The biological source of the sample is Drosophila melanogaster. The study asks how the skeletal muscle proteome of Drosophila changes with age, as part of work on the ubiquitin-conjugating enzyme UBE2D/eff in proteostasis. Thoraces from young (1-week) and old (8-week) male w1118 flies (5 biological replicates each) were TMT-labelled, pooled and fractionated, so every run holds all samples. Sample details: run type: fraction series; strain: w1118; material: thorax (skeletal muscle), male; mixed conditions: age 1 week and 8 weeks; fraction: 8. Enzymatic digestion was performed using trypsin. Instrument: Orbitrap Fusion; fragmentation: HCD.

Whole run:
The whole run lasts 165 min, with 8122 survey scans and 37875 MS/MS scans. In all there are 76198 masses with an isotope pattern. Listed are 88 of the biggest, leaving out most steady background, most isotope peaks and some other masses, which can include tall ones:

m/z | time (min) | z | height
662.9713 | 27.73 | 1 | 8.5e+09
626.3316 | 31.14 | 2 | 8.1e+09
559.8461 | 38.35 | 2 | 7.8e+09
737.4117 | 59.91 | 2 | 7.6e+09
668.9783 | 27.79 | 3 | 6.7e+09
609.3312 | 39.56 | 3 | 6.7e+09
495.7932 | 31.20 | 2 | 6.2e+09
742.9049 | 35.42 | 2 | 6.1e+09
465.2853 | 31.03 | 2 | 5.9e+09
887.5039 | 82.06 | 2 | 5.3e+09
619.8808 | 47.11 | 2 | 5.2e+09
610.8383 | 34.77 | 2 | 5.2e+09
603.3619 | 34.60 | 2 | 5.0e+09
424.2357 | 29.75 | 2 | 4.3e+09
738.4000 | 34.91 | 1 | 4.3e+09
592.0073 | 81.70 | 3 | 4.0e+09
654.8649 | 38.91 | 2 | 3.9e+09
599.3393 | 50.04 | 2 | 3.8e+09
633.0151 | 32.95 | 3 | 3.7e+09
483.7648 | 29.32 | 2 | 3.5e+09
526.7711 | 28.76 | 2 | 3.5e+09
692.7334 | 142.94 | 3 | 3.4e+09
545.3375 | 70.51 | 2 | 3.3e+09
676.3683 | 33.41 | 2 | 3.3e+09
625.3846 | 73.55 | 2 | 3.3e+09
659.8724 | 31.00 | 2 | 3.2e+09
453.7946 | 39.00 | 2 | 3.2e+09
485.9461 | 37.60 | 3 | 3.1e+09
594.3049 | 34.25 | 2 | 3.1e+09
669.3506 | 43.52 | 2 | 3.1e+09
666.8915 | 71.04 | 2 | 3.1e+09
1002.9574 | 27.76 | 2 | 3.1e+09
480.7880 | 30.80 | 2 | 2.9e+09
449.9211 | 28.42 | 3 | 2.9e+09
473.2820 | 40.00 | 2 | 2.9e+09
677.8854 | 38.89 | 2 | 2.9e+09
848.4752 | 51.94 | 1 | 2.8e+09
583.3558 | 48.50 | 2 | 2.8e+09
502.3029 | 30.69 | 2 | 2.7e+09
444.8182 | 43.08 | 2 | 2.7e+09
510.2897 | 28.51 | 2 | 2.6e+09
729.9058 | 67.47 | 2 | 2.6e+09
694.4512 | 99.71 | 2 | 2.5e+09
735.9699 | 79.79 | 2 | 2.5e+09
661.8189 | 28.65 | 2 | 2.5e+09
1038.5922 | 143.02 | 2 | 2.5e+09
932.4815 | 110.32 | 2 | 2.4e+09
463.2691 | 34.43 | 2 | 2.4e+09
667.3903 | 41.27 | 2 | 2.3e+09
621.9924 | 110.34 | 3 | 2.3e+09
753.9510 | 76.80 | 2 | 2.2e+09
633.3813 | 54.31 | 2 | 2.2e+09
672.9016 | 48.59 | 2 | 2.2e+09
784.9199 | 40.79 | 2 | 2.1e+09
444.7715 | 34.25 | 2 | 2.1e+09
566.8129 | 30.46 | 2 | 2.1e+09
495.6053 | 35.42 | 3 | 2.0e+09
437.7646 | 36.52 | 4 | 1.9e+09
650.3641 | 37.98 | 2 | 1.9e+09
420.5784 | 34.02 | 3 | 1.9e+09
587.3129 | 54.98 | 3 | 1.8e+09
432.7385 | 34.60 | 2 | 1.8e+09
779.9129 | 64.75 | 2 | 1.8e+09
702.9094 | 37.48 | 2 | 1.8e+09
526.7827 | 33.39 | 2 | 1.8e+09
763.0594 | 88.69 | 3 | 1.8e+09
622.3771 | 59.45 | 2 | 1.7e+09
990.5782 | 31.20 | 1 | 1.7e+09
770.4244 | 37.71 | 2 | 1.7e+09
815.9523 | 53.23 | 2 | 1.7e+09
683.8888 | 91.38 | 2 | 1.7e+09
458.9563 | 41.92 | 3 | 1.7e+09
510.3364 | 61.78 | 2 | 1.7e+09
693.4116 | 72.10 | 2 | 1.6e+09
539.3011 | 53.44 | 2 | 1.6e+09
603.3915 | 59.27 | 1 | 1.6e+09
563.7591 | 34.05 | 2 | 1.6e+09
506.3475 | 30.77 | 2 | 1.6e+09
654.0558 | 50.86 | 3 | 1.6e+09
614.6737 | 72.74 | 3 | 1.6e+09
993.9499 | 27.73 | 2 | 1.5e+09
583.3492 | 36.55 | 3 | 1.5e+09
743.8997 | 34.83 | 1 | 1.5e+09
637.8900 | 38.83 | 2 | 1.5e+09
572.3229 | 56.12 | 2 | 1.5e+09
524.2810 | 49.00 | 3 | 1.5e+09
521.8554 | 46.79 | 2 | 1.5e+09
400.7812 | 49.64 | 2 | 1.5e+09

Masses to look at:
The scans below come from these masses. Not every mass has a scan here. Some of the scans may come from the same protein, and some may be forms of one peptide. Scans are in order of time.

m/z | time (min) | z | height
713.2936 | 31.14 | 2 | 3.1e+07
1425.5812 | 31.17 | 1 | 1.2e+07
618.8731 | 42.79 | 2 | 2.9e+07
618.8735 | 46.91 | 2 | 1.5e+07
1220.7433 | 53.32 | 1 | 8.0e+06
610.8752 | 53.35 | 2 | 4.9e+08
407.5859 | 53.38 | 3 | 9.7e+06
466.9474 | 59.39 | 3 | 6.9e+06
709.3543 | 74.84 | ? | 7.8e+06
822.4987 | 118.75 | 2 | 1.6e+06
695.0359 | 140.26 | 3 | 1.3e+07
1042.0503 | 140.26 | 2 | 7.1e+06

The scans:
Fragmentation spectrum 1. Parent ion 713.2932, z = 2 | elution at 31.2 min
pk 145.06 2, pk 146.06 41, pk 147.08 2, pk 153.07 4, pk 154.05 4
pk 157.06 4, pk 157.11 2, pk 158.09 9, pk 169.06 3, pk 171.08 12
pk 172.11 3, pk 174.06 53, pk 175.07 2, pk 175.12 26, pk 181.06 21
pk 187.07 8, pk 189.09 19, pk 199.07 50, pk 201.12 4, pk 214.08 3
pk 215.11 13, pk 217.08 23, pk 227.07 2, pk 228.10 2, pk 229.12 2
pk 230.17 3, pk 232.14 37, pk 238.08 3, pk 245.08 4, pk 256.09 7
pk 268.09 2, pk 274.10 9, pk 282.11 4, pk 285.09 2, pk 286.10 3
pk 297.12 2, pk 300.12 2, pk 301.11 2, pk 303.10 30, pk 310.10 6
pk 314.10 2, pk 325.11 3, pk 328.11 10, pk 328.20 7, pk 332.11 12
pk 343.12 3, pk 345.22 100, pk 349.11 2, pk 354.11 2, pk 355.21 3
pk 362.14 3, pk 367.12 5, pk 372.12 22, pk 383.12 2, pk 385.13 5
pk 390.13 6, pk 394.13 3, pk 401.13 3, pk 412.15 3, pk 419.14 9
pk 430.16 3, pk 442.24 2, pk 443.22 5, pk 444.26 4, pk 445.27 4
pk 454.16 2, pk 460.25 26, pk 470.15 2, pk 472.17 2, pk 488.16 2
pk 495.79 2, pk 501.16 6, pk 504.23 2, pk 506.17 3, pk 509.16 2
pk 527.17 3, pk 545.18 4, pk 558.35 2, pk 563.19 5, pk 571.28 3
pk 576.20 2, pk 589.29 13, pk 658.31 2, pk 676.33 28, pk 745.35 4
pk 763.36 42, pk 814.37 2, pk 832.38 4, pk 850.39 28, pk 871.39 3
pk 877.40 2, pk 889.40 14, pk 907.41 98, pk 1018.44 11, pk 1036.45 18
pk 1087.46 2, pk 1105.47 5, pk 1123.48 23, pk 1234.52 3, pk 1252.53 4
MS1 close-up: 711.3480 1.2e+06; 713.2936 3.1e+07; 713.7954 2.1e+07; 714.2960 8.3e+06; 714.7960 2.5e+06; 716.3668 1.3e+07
ID: [Acetyl]-MESEGSSSEDIGR (near certain, 99%)
Labelled peaks:
int(GS): 145.06
a(1): 146.06
int(SS-CO): 147.08
int(SS-H2O): 157.06
y(1)-H2O: 157.11
y(1)-NH3: 158.09
int(EG-H2O): 169.06
b(1): 174.06
int(SS): 175.07
y(1): 175.12
int(EG): 187.07
int(ES-CO): 189.09
int(ES-H2O): 199.07
int(DI-CO): 201.12
y(2)-NH3: 215.11
int(ES): 217.08
int(ED-H2O): 227.07
int(DI): 229.12
y(2): 232.14
int(ED): 245.08
int(SEG-H2O): 256.09
int(SEG): 274.10
b(2)-H2O: 285.09
b(2): 303.10
int(SED-H2O): 314.10
y(3)-NH3: 328.20
int(SED): 332.11
y(3): 345.22
a(3): 362.14
b(3)-H2O: 372.12
b(3): 390.13
int(SSED): 419.14
y(4)-H2O: 442.24
y(4)-NH3: 443.22
y(4): 460.25
b(4)-H2O: 501.16
y(5)-H2O: 571.28
b(5): 576.20
y(5): 589.29
y(6)-H2O: 658.31
y(6): 676.33
y(7)-H2O: 745.35
y(7): 763.36
y(8)-H2O: 832.38
y(8): 850.39
y(9)-H2O: 889.40
y(9): 907.41
y(10)-H2O: 1018.44
y(10): 1036.45
y(11)-H2O: 1105.47
y(11): 1123.48
y(12)-H2O: 1234.52
y(12): 1252.53

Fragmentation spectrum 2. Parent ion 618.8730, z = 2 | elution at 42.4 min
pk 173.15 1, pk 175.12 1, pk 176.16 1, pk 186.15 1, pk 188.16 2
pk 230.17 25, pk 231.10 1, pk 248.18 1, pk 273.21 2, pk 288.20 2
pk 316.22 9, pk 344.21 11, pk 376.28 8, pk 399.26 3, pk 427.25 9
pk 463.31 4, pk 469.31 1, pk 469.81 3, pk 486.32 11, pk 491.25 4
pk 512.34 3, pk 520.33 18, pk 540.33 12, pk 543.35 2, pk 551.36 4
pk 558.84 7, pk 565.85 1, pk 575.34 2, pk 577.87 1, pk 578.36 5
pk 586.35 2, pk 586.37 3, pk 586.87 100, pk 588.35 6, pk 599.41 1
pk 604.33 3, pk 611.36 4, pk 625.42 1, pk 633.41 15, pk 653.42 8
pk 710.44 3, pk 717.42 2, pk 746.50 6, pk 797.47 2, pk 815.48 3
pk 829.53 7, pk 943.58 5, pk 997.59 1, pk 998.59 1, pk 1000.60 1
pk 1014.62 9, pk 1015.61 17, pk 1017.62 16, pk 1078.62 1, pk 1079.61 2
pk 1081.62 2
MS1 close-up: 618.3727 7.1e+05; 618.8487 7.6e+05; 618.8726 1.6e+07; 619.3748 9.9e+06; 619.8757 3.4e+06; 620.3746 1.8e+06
ID: [TMT6plex]-NM[Oxidation]IIGSK[TMT6plex] (near certain, 99%)
Labelled peaks:
tag ion: 230.17
a(1): 316.22
b(1): 344.21
y(1): 376.28
b(2)-CH4SO: 427.25
y(2): 463.31
b(2): 491.25
y(3): 520.33
b(3)-CH4SO: 540.33
p-CH4SO(2+): 586.87
b(3): 604.33
y(4): 633.41
b(4)-CH4SO: 653.42
b(5)-CH4SO: 710.44
b(4): 717.42
y(5): 746.50
b(6)-CH4SO: 797.47
y(6)-CH4SO: 829.53

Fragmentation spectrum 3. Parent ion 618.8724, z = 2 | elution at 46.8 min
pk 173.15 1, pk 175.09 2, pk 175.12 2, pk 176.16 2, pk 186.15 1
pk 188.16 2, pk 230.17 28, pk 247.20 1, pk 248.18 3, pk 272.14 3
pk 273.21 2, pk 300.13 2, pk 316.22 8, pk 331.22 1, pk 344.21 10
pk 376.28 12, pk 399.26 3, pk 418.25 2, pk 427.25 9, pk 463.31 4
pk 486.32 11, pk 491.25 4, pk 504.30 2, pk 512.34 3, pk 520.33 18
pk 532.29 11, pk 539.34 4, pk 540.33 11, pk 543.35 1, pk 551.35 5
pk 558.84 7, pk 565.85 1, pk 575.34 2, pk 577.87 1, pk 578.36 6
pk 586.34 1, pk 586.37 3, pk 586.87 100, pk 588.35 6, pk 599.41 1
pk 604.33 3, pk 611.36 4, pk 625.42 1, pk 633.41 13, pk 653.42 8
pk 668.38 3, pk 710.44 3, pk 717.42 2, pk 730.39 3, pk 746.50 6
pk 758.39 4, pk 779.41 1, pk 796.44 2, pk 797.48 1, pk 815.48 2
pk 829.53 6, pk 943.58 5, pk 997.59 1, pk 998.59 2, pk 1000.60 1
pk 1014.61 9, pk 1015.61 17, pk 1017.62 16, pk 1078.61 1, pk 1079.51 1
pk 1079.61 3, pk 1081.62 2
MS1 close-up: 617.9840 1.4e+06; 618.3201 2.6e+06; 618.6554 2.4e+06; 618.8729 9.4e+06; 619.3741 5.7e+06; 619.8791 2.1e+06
The same precursor as scan 2, but 4 min later. Shared peaks include scan 2's b(2), b(3), b(4), y(1), y(2), y(3), y(4) and y(5).
ID: [TMT6plex]-NM[Oxidation]IIGSK[TMT6plex] (near certain, 99%)
Labelled peaks:
tag ion: 230.17
a(1): 316.22
b(1): 344.21
y(1): 376.28
b(2)-CH4SO: 427.25
y(2): 463.31
b(2): 491.25
y(3): 520.33
b(3)-CH4SO: 540.33
p-CH4SO(2+): 586.87
b(3): 604.33
y(4): 633.41
b(4)-CH4SO: 653.42
b(5)-CH4SO: 710.44
b(4): 717.42
y(5): 746.50
y(6)-CH4SO: 829.53

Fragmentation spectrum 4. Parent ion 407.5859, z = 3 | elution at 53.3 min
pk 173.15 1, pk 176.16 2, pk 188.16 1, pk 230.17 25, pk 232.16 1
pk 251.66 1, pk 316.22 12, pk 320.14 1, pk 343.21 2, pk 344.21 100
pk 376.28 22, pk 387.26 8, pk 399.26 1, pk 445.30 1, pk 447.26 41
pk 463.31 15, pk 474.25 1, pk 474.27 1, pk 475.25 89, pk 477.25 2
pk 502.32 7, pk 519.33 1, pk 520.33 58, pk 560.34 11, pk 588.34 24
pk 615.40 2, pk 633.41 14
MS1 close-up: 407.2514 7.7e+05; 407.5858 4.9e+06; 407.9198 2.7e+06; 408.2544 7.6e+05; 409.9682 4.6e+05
Against scan 3, the neutral mass is about 15.99 Da lighter. The peaks in common include scan 3's b(1), y(1), y(2), y(3) and y(4). Moved by the same mass: scan 3's b(2) to 475.25, b(3) to 588.34.
ID: [TMT6plex]-NMIIGSK[TMT6plex] (near certain, 99%)
Labelled peaks:
tag ion: 230.17
y(2)(2+): 232.16
y(3)-H2O(2+): 251.66
a(1): 316.22
b(1): 344.21
y(1): 376.28
y(2)-H2O: 445.30
a(2): 447.26
y(2): 463.31
b(2): 475.25
y(3)-H2O: 502.32
y(3): 520.33
a(3): 560.34
b(3): 588.34
y(4)-H2O: 615.40
y(4): 633.41

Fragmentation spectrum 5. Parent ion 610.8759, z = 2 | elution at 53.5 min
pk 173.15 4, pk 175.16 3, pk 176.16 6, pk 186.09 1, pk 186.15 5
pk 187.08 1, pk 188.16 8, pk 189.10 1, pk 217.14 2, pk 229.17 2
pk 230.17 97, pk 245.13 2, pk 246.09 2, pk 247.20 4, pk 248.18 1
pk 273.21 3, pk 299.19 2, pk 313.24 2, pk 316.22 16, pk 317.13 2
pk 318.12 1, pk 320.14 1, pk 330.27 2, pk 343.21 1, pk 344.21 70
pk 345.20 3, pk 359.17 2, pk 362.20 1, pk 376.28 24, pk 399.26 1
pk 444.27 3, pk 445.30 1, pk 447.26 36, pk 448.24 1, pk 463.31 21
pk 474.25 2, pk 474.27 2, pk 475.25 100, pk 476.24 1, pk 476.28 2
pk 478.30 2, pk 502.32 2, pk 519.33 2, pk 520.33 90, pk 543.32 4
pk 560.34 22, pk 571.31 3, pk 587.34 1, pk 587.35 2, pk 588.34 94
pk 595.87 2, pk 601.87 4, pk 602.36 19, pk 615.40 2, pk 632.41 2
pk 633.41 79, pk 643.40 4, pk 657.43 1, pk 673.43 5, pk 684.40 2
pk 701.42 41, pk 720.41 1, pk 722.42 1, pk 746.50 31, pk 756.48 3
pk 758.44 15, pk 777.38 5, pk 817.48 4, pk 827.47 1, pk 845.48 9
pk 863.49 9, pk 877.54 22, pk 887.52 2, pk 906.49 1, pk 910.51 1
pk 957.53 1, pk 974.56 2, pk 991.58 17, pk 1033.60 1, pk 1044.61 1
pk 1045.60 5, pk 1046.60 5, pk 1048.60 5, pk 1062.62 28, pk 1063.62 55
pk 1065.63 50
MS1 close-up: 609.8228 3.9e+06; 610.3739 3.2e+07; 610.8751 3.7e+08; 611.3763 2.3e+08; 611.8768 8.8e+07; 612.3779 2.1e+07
Same neutral mass as scan 4, at another charge and at about the same time. Recurring here: scan 4's b(1), b(2), b(3), y(1), y(2), y(3) and y(4).
ID: [TMT6plex]-NMIIGSK[TMT6plex] (near certain, 99%)
Labelled peaks:
int(MI-CO): 217.14
tag ion: 230.17
int(MI): 245.13
a(1): 316.22
b(1): 344.21
y(1): 376.28
y(2)-H2O: 445.30
a(2): 447.26
y(2): 463.31
b(2): 475.25
y(3)-H2O: 502.32
y(3): 520.33
a(3): 560.34
b(3)-NH3: 571.31
b(3): 588.34
p-H2O(2+): 601.87
p-NH3(2+): 602.36
y(4)-H2O: 615.40
y(4): 633.41
a(4): 673.43
b(4)-NH3: 684.40
b(4): 701.42
y(5): 746.50
b(5): 758.44
a(6): 817.48
b(6)-H2O: 827.47
b(6): 845.48
y(6): 877.54

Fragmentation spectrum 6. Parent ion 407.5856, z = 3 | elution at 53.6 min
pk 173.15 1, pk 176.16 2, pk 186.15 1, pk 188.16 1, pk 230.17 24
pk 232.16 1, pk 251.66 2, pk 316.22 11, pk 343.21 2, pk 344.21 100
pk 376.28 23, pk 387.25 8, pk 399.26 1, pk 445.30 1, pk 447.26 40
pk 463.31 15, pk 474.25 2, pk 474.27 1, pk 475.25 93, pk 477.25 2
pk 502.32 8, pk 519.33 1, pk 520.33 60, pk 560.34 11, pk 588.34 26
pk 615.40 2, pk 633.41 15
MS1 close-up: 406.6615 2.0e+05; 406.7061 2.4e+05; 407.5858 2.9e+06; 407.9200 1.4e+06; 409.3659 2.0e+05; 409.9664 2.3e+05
The same precursor as scan 4 and at about the same time. Shared peaks include that scan's b(1), b(2), b(3), y(1), y(2), y(2)(2+), y(3) and y(4).
ID: [TMT6plex]-NMIIGSK[TMT6plex] (near certain, 99%)
Labelled peaks:
tag ion: 230.17
y(2)(2+): 232.16
y(3)-H2O(2+): 251.66
a(1): 316.22
b(1): 344.21
y(1): 376.28
y(2)-H2O: 445.30
a(2): 447.26
y(2): 463.31
b(2): 475.25
y(3)-H2O: 502.32
y(3): 520.33
a(3): 560.34
b(3): 588.34
y(4)-H2O: 615.40
y(4): 633.41

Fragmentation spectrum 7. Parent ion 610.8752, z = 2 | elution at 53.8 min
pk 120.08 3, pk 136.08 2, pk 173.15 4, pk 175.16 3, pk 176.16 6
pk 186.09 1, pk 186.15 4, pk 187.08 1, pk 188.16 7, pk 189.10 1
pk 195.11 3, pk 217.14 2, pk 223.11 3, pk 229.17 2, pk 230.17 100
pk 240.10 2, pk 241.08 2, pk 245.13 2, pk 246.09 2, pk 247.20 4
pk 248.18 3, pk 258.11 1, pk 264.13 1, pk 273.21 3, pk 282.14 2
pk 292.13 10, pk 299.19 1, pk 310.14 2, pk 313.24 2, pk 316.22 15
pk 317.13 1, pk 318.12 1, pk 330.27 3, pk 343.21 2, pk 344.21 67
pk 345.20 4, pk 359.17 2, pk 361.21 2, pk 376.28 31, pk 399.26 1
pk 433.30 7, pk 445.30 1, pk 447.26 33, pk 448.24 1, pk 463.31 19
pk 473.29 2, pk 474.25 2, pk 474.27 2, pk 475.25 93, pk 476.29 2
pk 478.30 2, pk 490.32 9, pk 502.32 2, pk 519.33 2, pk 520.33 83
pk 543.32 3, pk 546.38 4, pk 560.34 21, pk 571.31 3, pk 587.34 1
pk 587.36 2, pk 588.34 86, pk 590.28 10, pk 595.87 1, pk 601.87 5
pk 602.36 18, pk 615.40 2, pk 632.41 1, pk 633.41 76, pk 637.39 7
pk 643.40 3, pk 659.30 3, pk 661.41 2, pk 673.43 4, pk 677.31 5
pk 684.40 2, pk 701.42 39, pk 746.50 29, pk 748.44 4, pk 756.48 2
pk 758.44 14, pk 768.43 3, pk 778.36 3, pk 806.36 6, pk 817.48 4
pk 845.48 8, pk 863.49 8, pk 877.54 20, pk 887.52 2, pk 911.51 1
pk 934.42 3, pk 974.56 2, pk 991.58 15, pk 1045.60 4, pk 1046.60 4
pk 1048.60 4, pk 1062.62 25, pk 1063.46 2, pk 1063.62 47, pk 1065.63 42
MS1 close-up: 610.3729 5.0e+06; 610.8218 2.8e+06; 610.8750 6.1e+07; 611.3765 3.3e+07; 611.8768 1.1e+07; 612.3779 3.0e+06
Same neutral mass as scan 4, in a different charge state and at about the same time. Shared peaks include that scan's b(1), b(2), b(3), y(1), y(2), y(3) and y(4).
ID: [TMT6plex]-NMIIGSK[TMT6plex] (near certain, 99%)
Labelled peaks:
int(MI-CO): 217.14
tag ion: 230.17
int(MI): 245.13
a(1): 316.22
b(1): 344.21
y(1): 376.28
y(2)-H2O: 445.30
a(2): 447.26
y(2): 463.31
b(2): 475.25
y(3)-H2O: 502.32
y(3): 520.33
a(3): 560.34
b(3)-NH3: 571.31
b(3): 588.34
p-H2O(2+): 601.87
p-NH3(2+): 602.36
y(4)-H2O: 615.40
y(4): 633.41
a(4): 673.43
b(4)-NH3: 684.40
b(4): 701.42
y(5): 746.50
b(5): 758.44
a(6): 817.48
b(6): 845.48
y(6): 877.54

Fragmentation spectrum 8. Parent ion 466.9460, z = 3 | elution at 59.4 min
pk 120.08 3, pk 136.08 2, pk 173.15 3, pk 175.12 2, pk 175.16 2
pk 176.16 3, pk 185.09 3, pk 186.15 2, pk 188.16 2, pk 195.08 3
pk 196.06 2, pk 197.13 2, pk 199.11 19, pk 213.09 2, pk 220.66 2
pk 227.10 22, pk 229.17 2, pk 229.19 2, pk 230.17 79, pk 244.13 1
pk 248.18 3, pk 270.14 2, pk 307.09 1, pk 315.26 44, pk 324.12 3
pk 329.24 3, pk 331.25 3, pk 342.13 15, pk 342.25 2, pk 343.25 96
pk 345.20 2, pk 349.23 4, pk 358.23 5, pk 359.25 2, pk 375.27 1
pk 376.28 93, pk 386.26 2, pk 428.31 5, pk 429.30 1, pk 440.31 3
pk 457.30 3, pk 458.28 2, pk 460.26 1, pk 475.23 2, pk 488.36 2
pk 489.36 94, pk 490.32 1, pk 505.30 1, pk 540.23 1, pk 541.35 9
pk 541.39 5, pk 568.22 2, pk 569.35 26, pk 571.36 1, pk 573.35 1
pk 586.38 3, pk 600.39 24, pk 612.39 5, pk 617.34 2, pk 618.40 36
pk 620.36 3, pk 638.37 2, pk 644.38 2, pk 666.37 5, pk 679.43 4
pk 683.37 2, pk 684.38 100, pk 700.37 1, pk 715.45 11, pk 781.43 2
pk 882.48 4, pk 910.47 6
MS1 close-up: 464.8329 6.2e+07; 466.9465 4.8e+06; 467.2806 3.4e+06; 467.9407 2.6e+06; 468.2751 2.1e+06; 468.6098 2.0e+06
ID: [TMT6plex]-IPEDPELK[TMT6plex] (near certain, 99%)
Labelled peaks:
int(DP-CO): 185.09
int(PE-CO): 199.11
int(DP): 213.09
int(PE): 227.10
tag ion: 230.17
a(1): 315.26
int(PED-H2O): 324.12
int(PED): 342.13
b(1): 343.25
y(4)-H2O(2+): 349.23
y(4)(2+): 358.23
y(1)-NH3: 359.25
y(1): 376.28
b(2): 440.31
y(2): 489.36
a(3): 541.35
int(PEDPE): 568.22
b(3): 569.35
y(3)-H2O: 600.39
y(3): 618.40
b(4)-H2O: 666.37
b(4): 684.38
y(4): 715.45
b(5): 781.43
a(6): 882.48
b(6): 910.47

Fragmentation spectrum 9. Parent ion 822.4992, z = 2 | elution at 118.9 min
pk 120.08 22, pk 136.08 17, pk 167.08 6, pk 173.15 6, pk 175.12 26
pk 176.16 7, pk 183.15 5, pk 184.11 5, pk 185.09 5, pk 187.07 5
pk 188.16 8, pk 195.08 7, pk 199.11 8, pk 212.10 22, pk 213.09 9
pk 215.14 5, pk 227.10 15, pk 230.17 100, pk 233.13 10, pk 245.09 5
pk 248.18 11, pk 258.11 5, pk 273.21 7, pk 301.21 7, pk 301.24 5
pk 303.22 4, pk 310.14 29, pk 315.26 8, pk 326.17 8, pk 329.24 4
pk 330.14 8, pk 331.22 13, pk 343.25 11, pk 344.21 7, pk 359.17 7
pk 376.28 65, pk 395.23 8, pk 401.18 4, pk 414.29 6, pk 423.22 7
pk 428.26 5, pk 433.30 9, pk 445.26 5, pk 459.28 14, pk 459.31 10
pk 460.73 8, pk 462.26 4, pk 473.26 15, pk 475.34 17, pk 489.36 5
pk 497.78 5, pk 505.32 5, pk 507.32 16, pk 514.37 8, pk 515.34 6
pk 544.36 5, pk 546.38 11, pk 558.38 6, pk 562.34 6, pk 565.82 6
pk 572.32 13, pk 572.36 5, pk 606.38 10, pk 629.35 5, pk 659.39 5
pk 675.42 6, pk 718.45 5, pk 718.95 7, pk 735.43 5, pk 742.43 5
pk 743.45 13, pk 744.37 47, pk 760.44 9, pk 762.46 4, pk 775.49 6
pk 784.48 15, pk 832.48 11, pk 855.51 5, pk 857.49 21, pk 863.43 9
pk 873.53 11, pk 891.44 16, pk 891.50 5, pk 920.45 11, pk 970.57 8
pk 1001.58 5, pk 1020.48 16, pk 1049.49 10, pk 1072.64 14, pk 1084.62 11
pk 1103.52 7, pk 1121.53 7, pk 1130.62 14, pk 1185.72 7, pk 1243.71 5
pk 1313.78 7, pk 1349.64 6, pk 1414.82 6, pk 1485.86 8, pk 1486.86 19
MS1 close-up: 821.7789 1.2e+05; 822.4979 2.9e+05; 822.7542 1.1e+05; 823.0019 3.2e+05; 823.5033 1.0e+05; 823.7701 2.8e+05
ID: [TMT6plex]-TQISTLQELLLR (very likely, 90%)
Labelled peaks:
y(1): 175.12
tag ion: 230.17
a(1): 303.22
b(1): 331.22
b(2): 459.28
y(4): 514.37
a(3): 544.36
b(3): 572.36
b(4): 659.39
b(5)-H2O: 742.43
b(5): 760.44
b(6)-H2O: 855.51
b(6): 873.53
b(7): 1001.58
y(9): 1072.64
b(8): 1130.62
y(10): 1185.72
b(9): 1243.71
y(11): 1313.78

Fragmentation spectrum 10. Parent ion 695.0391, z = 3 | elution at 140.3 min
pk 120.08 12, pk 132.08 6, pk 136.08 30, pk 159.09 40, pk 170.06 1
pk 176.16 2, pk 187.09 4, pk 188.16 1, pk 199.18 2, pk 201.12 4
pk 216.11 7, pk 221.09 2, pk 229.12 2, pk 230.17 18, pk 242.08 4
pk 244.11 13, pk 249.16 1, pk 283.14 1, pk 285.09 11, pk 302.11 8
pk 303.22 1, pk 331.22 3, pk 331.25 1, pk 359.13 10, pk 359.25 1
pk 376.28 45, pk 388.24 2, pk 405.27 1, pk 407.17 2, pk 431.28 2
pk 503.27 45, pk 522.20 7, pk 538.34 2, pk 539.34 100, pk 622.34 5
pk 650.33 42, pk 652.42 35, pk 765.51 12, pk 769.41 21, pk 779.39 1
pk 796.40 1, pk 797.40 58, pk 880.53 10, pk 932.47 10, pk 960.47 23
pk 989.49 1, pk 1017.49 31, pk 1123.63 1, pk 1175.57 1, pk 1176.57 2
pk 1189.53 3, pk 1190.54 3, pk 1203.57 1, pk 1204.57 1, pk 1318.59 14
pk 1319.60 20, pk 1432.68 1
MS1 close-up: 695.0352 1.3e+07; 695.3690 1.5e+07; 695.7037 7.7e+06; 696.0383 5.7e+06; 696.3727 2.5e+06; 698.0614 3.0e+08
ID: [TMT6plex]-TGDFFYGWDLLYK[TMT6plex] (near certain, 99%)
Labelled peaks:
immonium F: 120.08
immonium Y: 136.08
immonium W: 159.09
int(DL-CO): 201.12
int(GW-CO): 216.11
int(YG): 221.09
int(DL): 229.12
tag ion: 230.17
int(GW): 244.11
int(WD): 302.11
a(1): 303.22
b(1): 331.22
int(GWD): 359.13
y(1)-NH3: 359.25
y(1): 376.28
b(2): 388.24
int(YGW): 407.17
b(3): 503.27
int(YGWD): 522.20
y(2): 539.34
a(4): 622.34
b(4): 650.33
y(3): 652.42
y(4): 765.51
a(5): 769.41
b(5)-H2O: 779.39
b(5): 797.40
y(5): 880.53
a(6): 932.47
b(6): 960.47
a(7): 989.49
b(7): 1017.49
y(7): 1123.63
a(8): 1175.57
a(8) M+1: 1176.57
b(8): 1203.57
b(8) M+1: 1204.57
b(9): 1318.59
b(9) M+1: 1319.60

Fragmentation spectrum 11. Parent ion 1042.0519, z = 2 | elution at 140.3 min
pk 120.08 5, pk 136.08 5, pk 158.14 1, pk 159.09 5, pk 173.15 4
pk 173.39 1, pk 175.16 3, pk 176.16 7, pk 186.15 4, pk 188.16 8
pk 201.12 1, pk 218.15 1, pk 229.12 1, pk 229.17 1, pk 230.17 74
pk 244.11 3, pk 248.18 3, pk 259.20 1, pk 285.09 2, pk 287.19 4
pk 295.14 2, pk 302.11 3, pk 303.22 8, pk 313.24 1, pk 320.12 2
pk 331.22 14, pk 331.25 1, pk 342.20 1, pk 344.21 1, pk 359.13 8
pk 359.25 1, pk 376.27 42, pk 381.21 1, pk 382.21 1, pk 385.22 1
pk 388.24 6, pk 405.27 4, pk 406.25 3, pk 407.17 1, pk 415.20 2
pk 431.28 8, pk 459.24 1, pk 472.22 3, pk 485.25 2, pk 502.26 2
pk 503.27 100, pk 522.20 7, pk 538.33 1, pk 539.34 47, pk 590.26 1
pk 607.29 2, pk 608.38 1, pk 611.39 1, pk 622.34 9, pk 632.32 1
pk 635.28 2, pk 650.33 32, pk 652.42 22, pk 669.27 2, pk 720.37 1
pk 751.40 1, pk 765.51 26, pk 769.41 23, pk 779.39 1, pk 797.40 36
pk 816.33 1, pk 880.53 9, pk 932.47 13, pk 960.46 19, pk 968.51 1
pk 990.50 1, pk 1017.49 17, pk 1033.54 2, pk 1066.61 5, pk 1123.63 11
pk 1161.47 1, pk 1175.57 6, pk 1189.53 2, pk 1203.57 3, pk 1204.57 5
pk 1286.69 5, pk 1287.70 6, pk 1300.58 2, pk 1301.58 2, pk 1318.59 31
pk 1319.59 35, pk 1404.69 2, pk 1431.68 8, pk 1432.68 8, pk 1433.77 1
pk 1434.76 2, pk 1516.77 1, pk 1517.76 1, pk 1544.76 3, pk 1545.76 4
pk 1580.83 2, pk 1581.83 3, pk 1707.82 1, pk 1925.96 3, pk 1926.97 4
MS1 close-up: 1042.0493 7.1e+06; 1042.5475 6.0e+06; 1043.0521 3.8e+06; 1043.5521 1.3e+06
Same neutral mass as scan 10, at another charge and at about the same time. The peaks in common include that scan's b(8), b(9), y(1), y(2), y(3), y(4), y(5) and y(7).
ID: [TMT6plex]-TGDFFYGWDLLYK[TMT6plex] (near certain, 99%)
Labelled peaks:
immonium F: 120.08
immonium Y: 136.08
immonium W: 159.09
int(DL-CO): 201.12
int(DL): 229.12
tag ion: 230.17
int(GW): 244.11
int(FF): 295.14
int(WD): 302.11
a(1): 303.22
int(GDF): 320.12
b(1): 331.22
int(DLL): 342.20
int(GWD): 359.13
y(1)-NH3: 359.25
y(1): 376.27
b(2): 388.24
int(YGW): 407.17
int(WDL): 415.20
int(GWDL): 472.22
b(3)-H2O: 485.25
b(3): 503.27
int(YGWD): 522.20
y(2): 539.34
a(4): 622.34
b(4)-H2O: 632.32
b(4): 650.33
y(3): 652.42
y(4): 765.51
a(5): 769.41
b(5)-H2O: 779.39
b(5): 797.40
y(5): 880.53
a(6): 932.47
b(6): 960.46
b(7): 1017.49
p-NH3(2+): 1033.54
y(6): 1066.61
y(7): 1123.63
a(8): 1175.57
b(8): 1203.57
b(8) M+1: 1204.57
y(8): 1286.69
y(8) M+1: 1287.70
b(9)-H2O: 1300.58
b(9)-H2O M+1: 1301.58
b(9): 1318.59
b(9) M+1: 1319.59
b(10): 1431.68
b(10) M+1: 1432.68
y(9): 1433.77
a(11): 1516.77
a(11) M+1: 1517.76
b(11): 1544.76
b(11) M+1: 1545.76
y(10): 1580.83
y(10) M+1: 1581.83
b(12): 1707.82

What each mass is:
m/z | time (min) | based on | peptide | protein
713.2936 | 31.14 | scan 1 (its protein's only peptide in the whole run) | [Acetyl]-MESEGSSSEDIGR | Uncharacterized protein, isoform F (M9PHV4) (rests on one peptide)
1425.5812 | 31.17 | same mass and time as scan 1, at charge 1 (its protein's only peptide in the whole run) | [Acetyl]-MESEGSSSEDIGR | Uncharacterized protein, isoform F (M9PHV4) (rests on one peptide)
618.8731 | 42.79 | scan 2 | [TMT6plex]-NM[Oxidation]IIGSK[TMT6plex] | Pgm1
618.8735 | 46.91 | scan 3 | [TMT6plex]-NM[Oxidation]IIGSK[TMT6plex] | Pgm1
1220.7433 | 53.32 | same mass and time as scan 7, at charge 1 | [TMT6plex]-NMIIGSK[TMT6plex] | Pgm1
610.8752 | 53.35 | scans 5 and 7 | [TMT6plex]-NMIIGSK[TMT6plex] | Pgm1
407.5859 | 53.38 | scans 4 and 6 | [TMT6plex]-NMIIGSK[TMT6plex] | Pgm1
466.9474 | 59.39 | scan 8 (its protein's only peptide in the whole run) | [TMT6plex]-IPEDPELK[TMT6plex] | Uncharacterized protein, isoform C (A8DY95) (rests on one peptide)
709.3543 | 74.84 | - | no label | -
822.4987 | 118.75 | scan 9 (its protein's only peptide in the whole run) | [TMT6plex]-TQISTLQELLLR | RE63495p (C7LA68) (rests on one peptide)
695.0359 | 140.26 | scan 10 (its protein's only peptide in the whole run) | [TMT6plex]-TGDFFYGWDLLYK[TMT6plex] | PI31 (rests on one peptide)
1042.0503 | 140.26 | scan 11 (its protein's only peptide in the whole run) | [TMT6plex]-TGDFFYGWDLLYK[TMT6plex] | PI31 (rests on one peptide)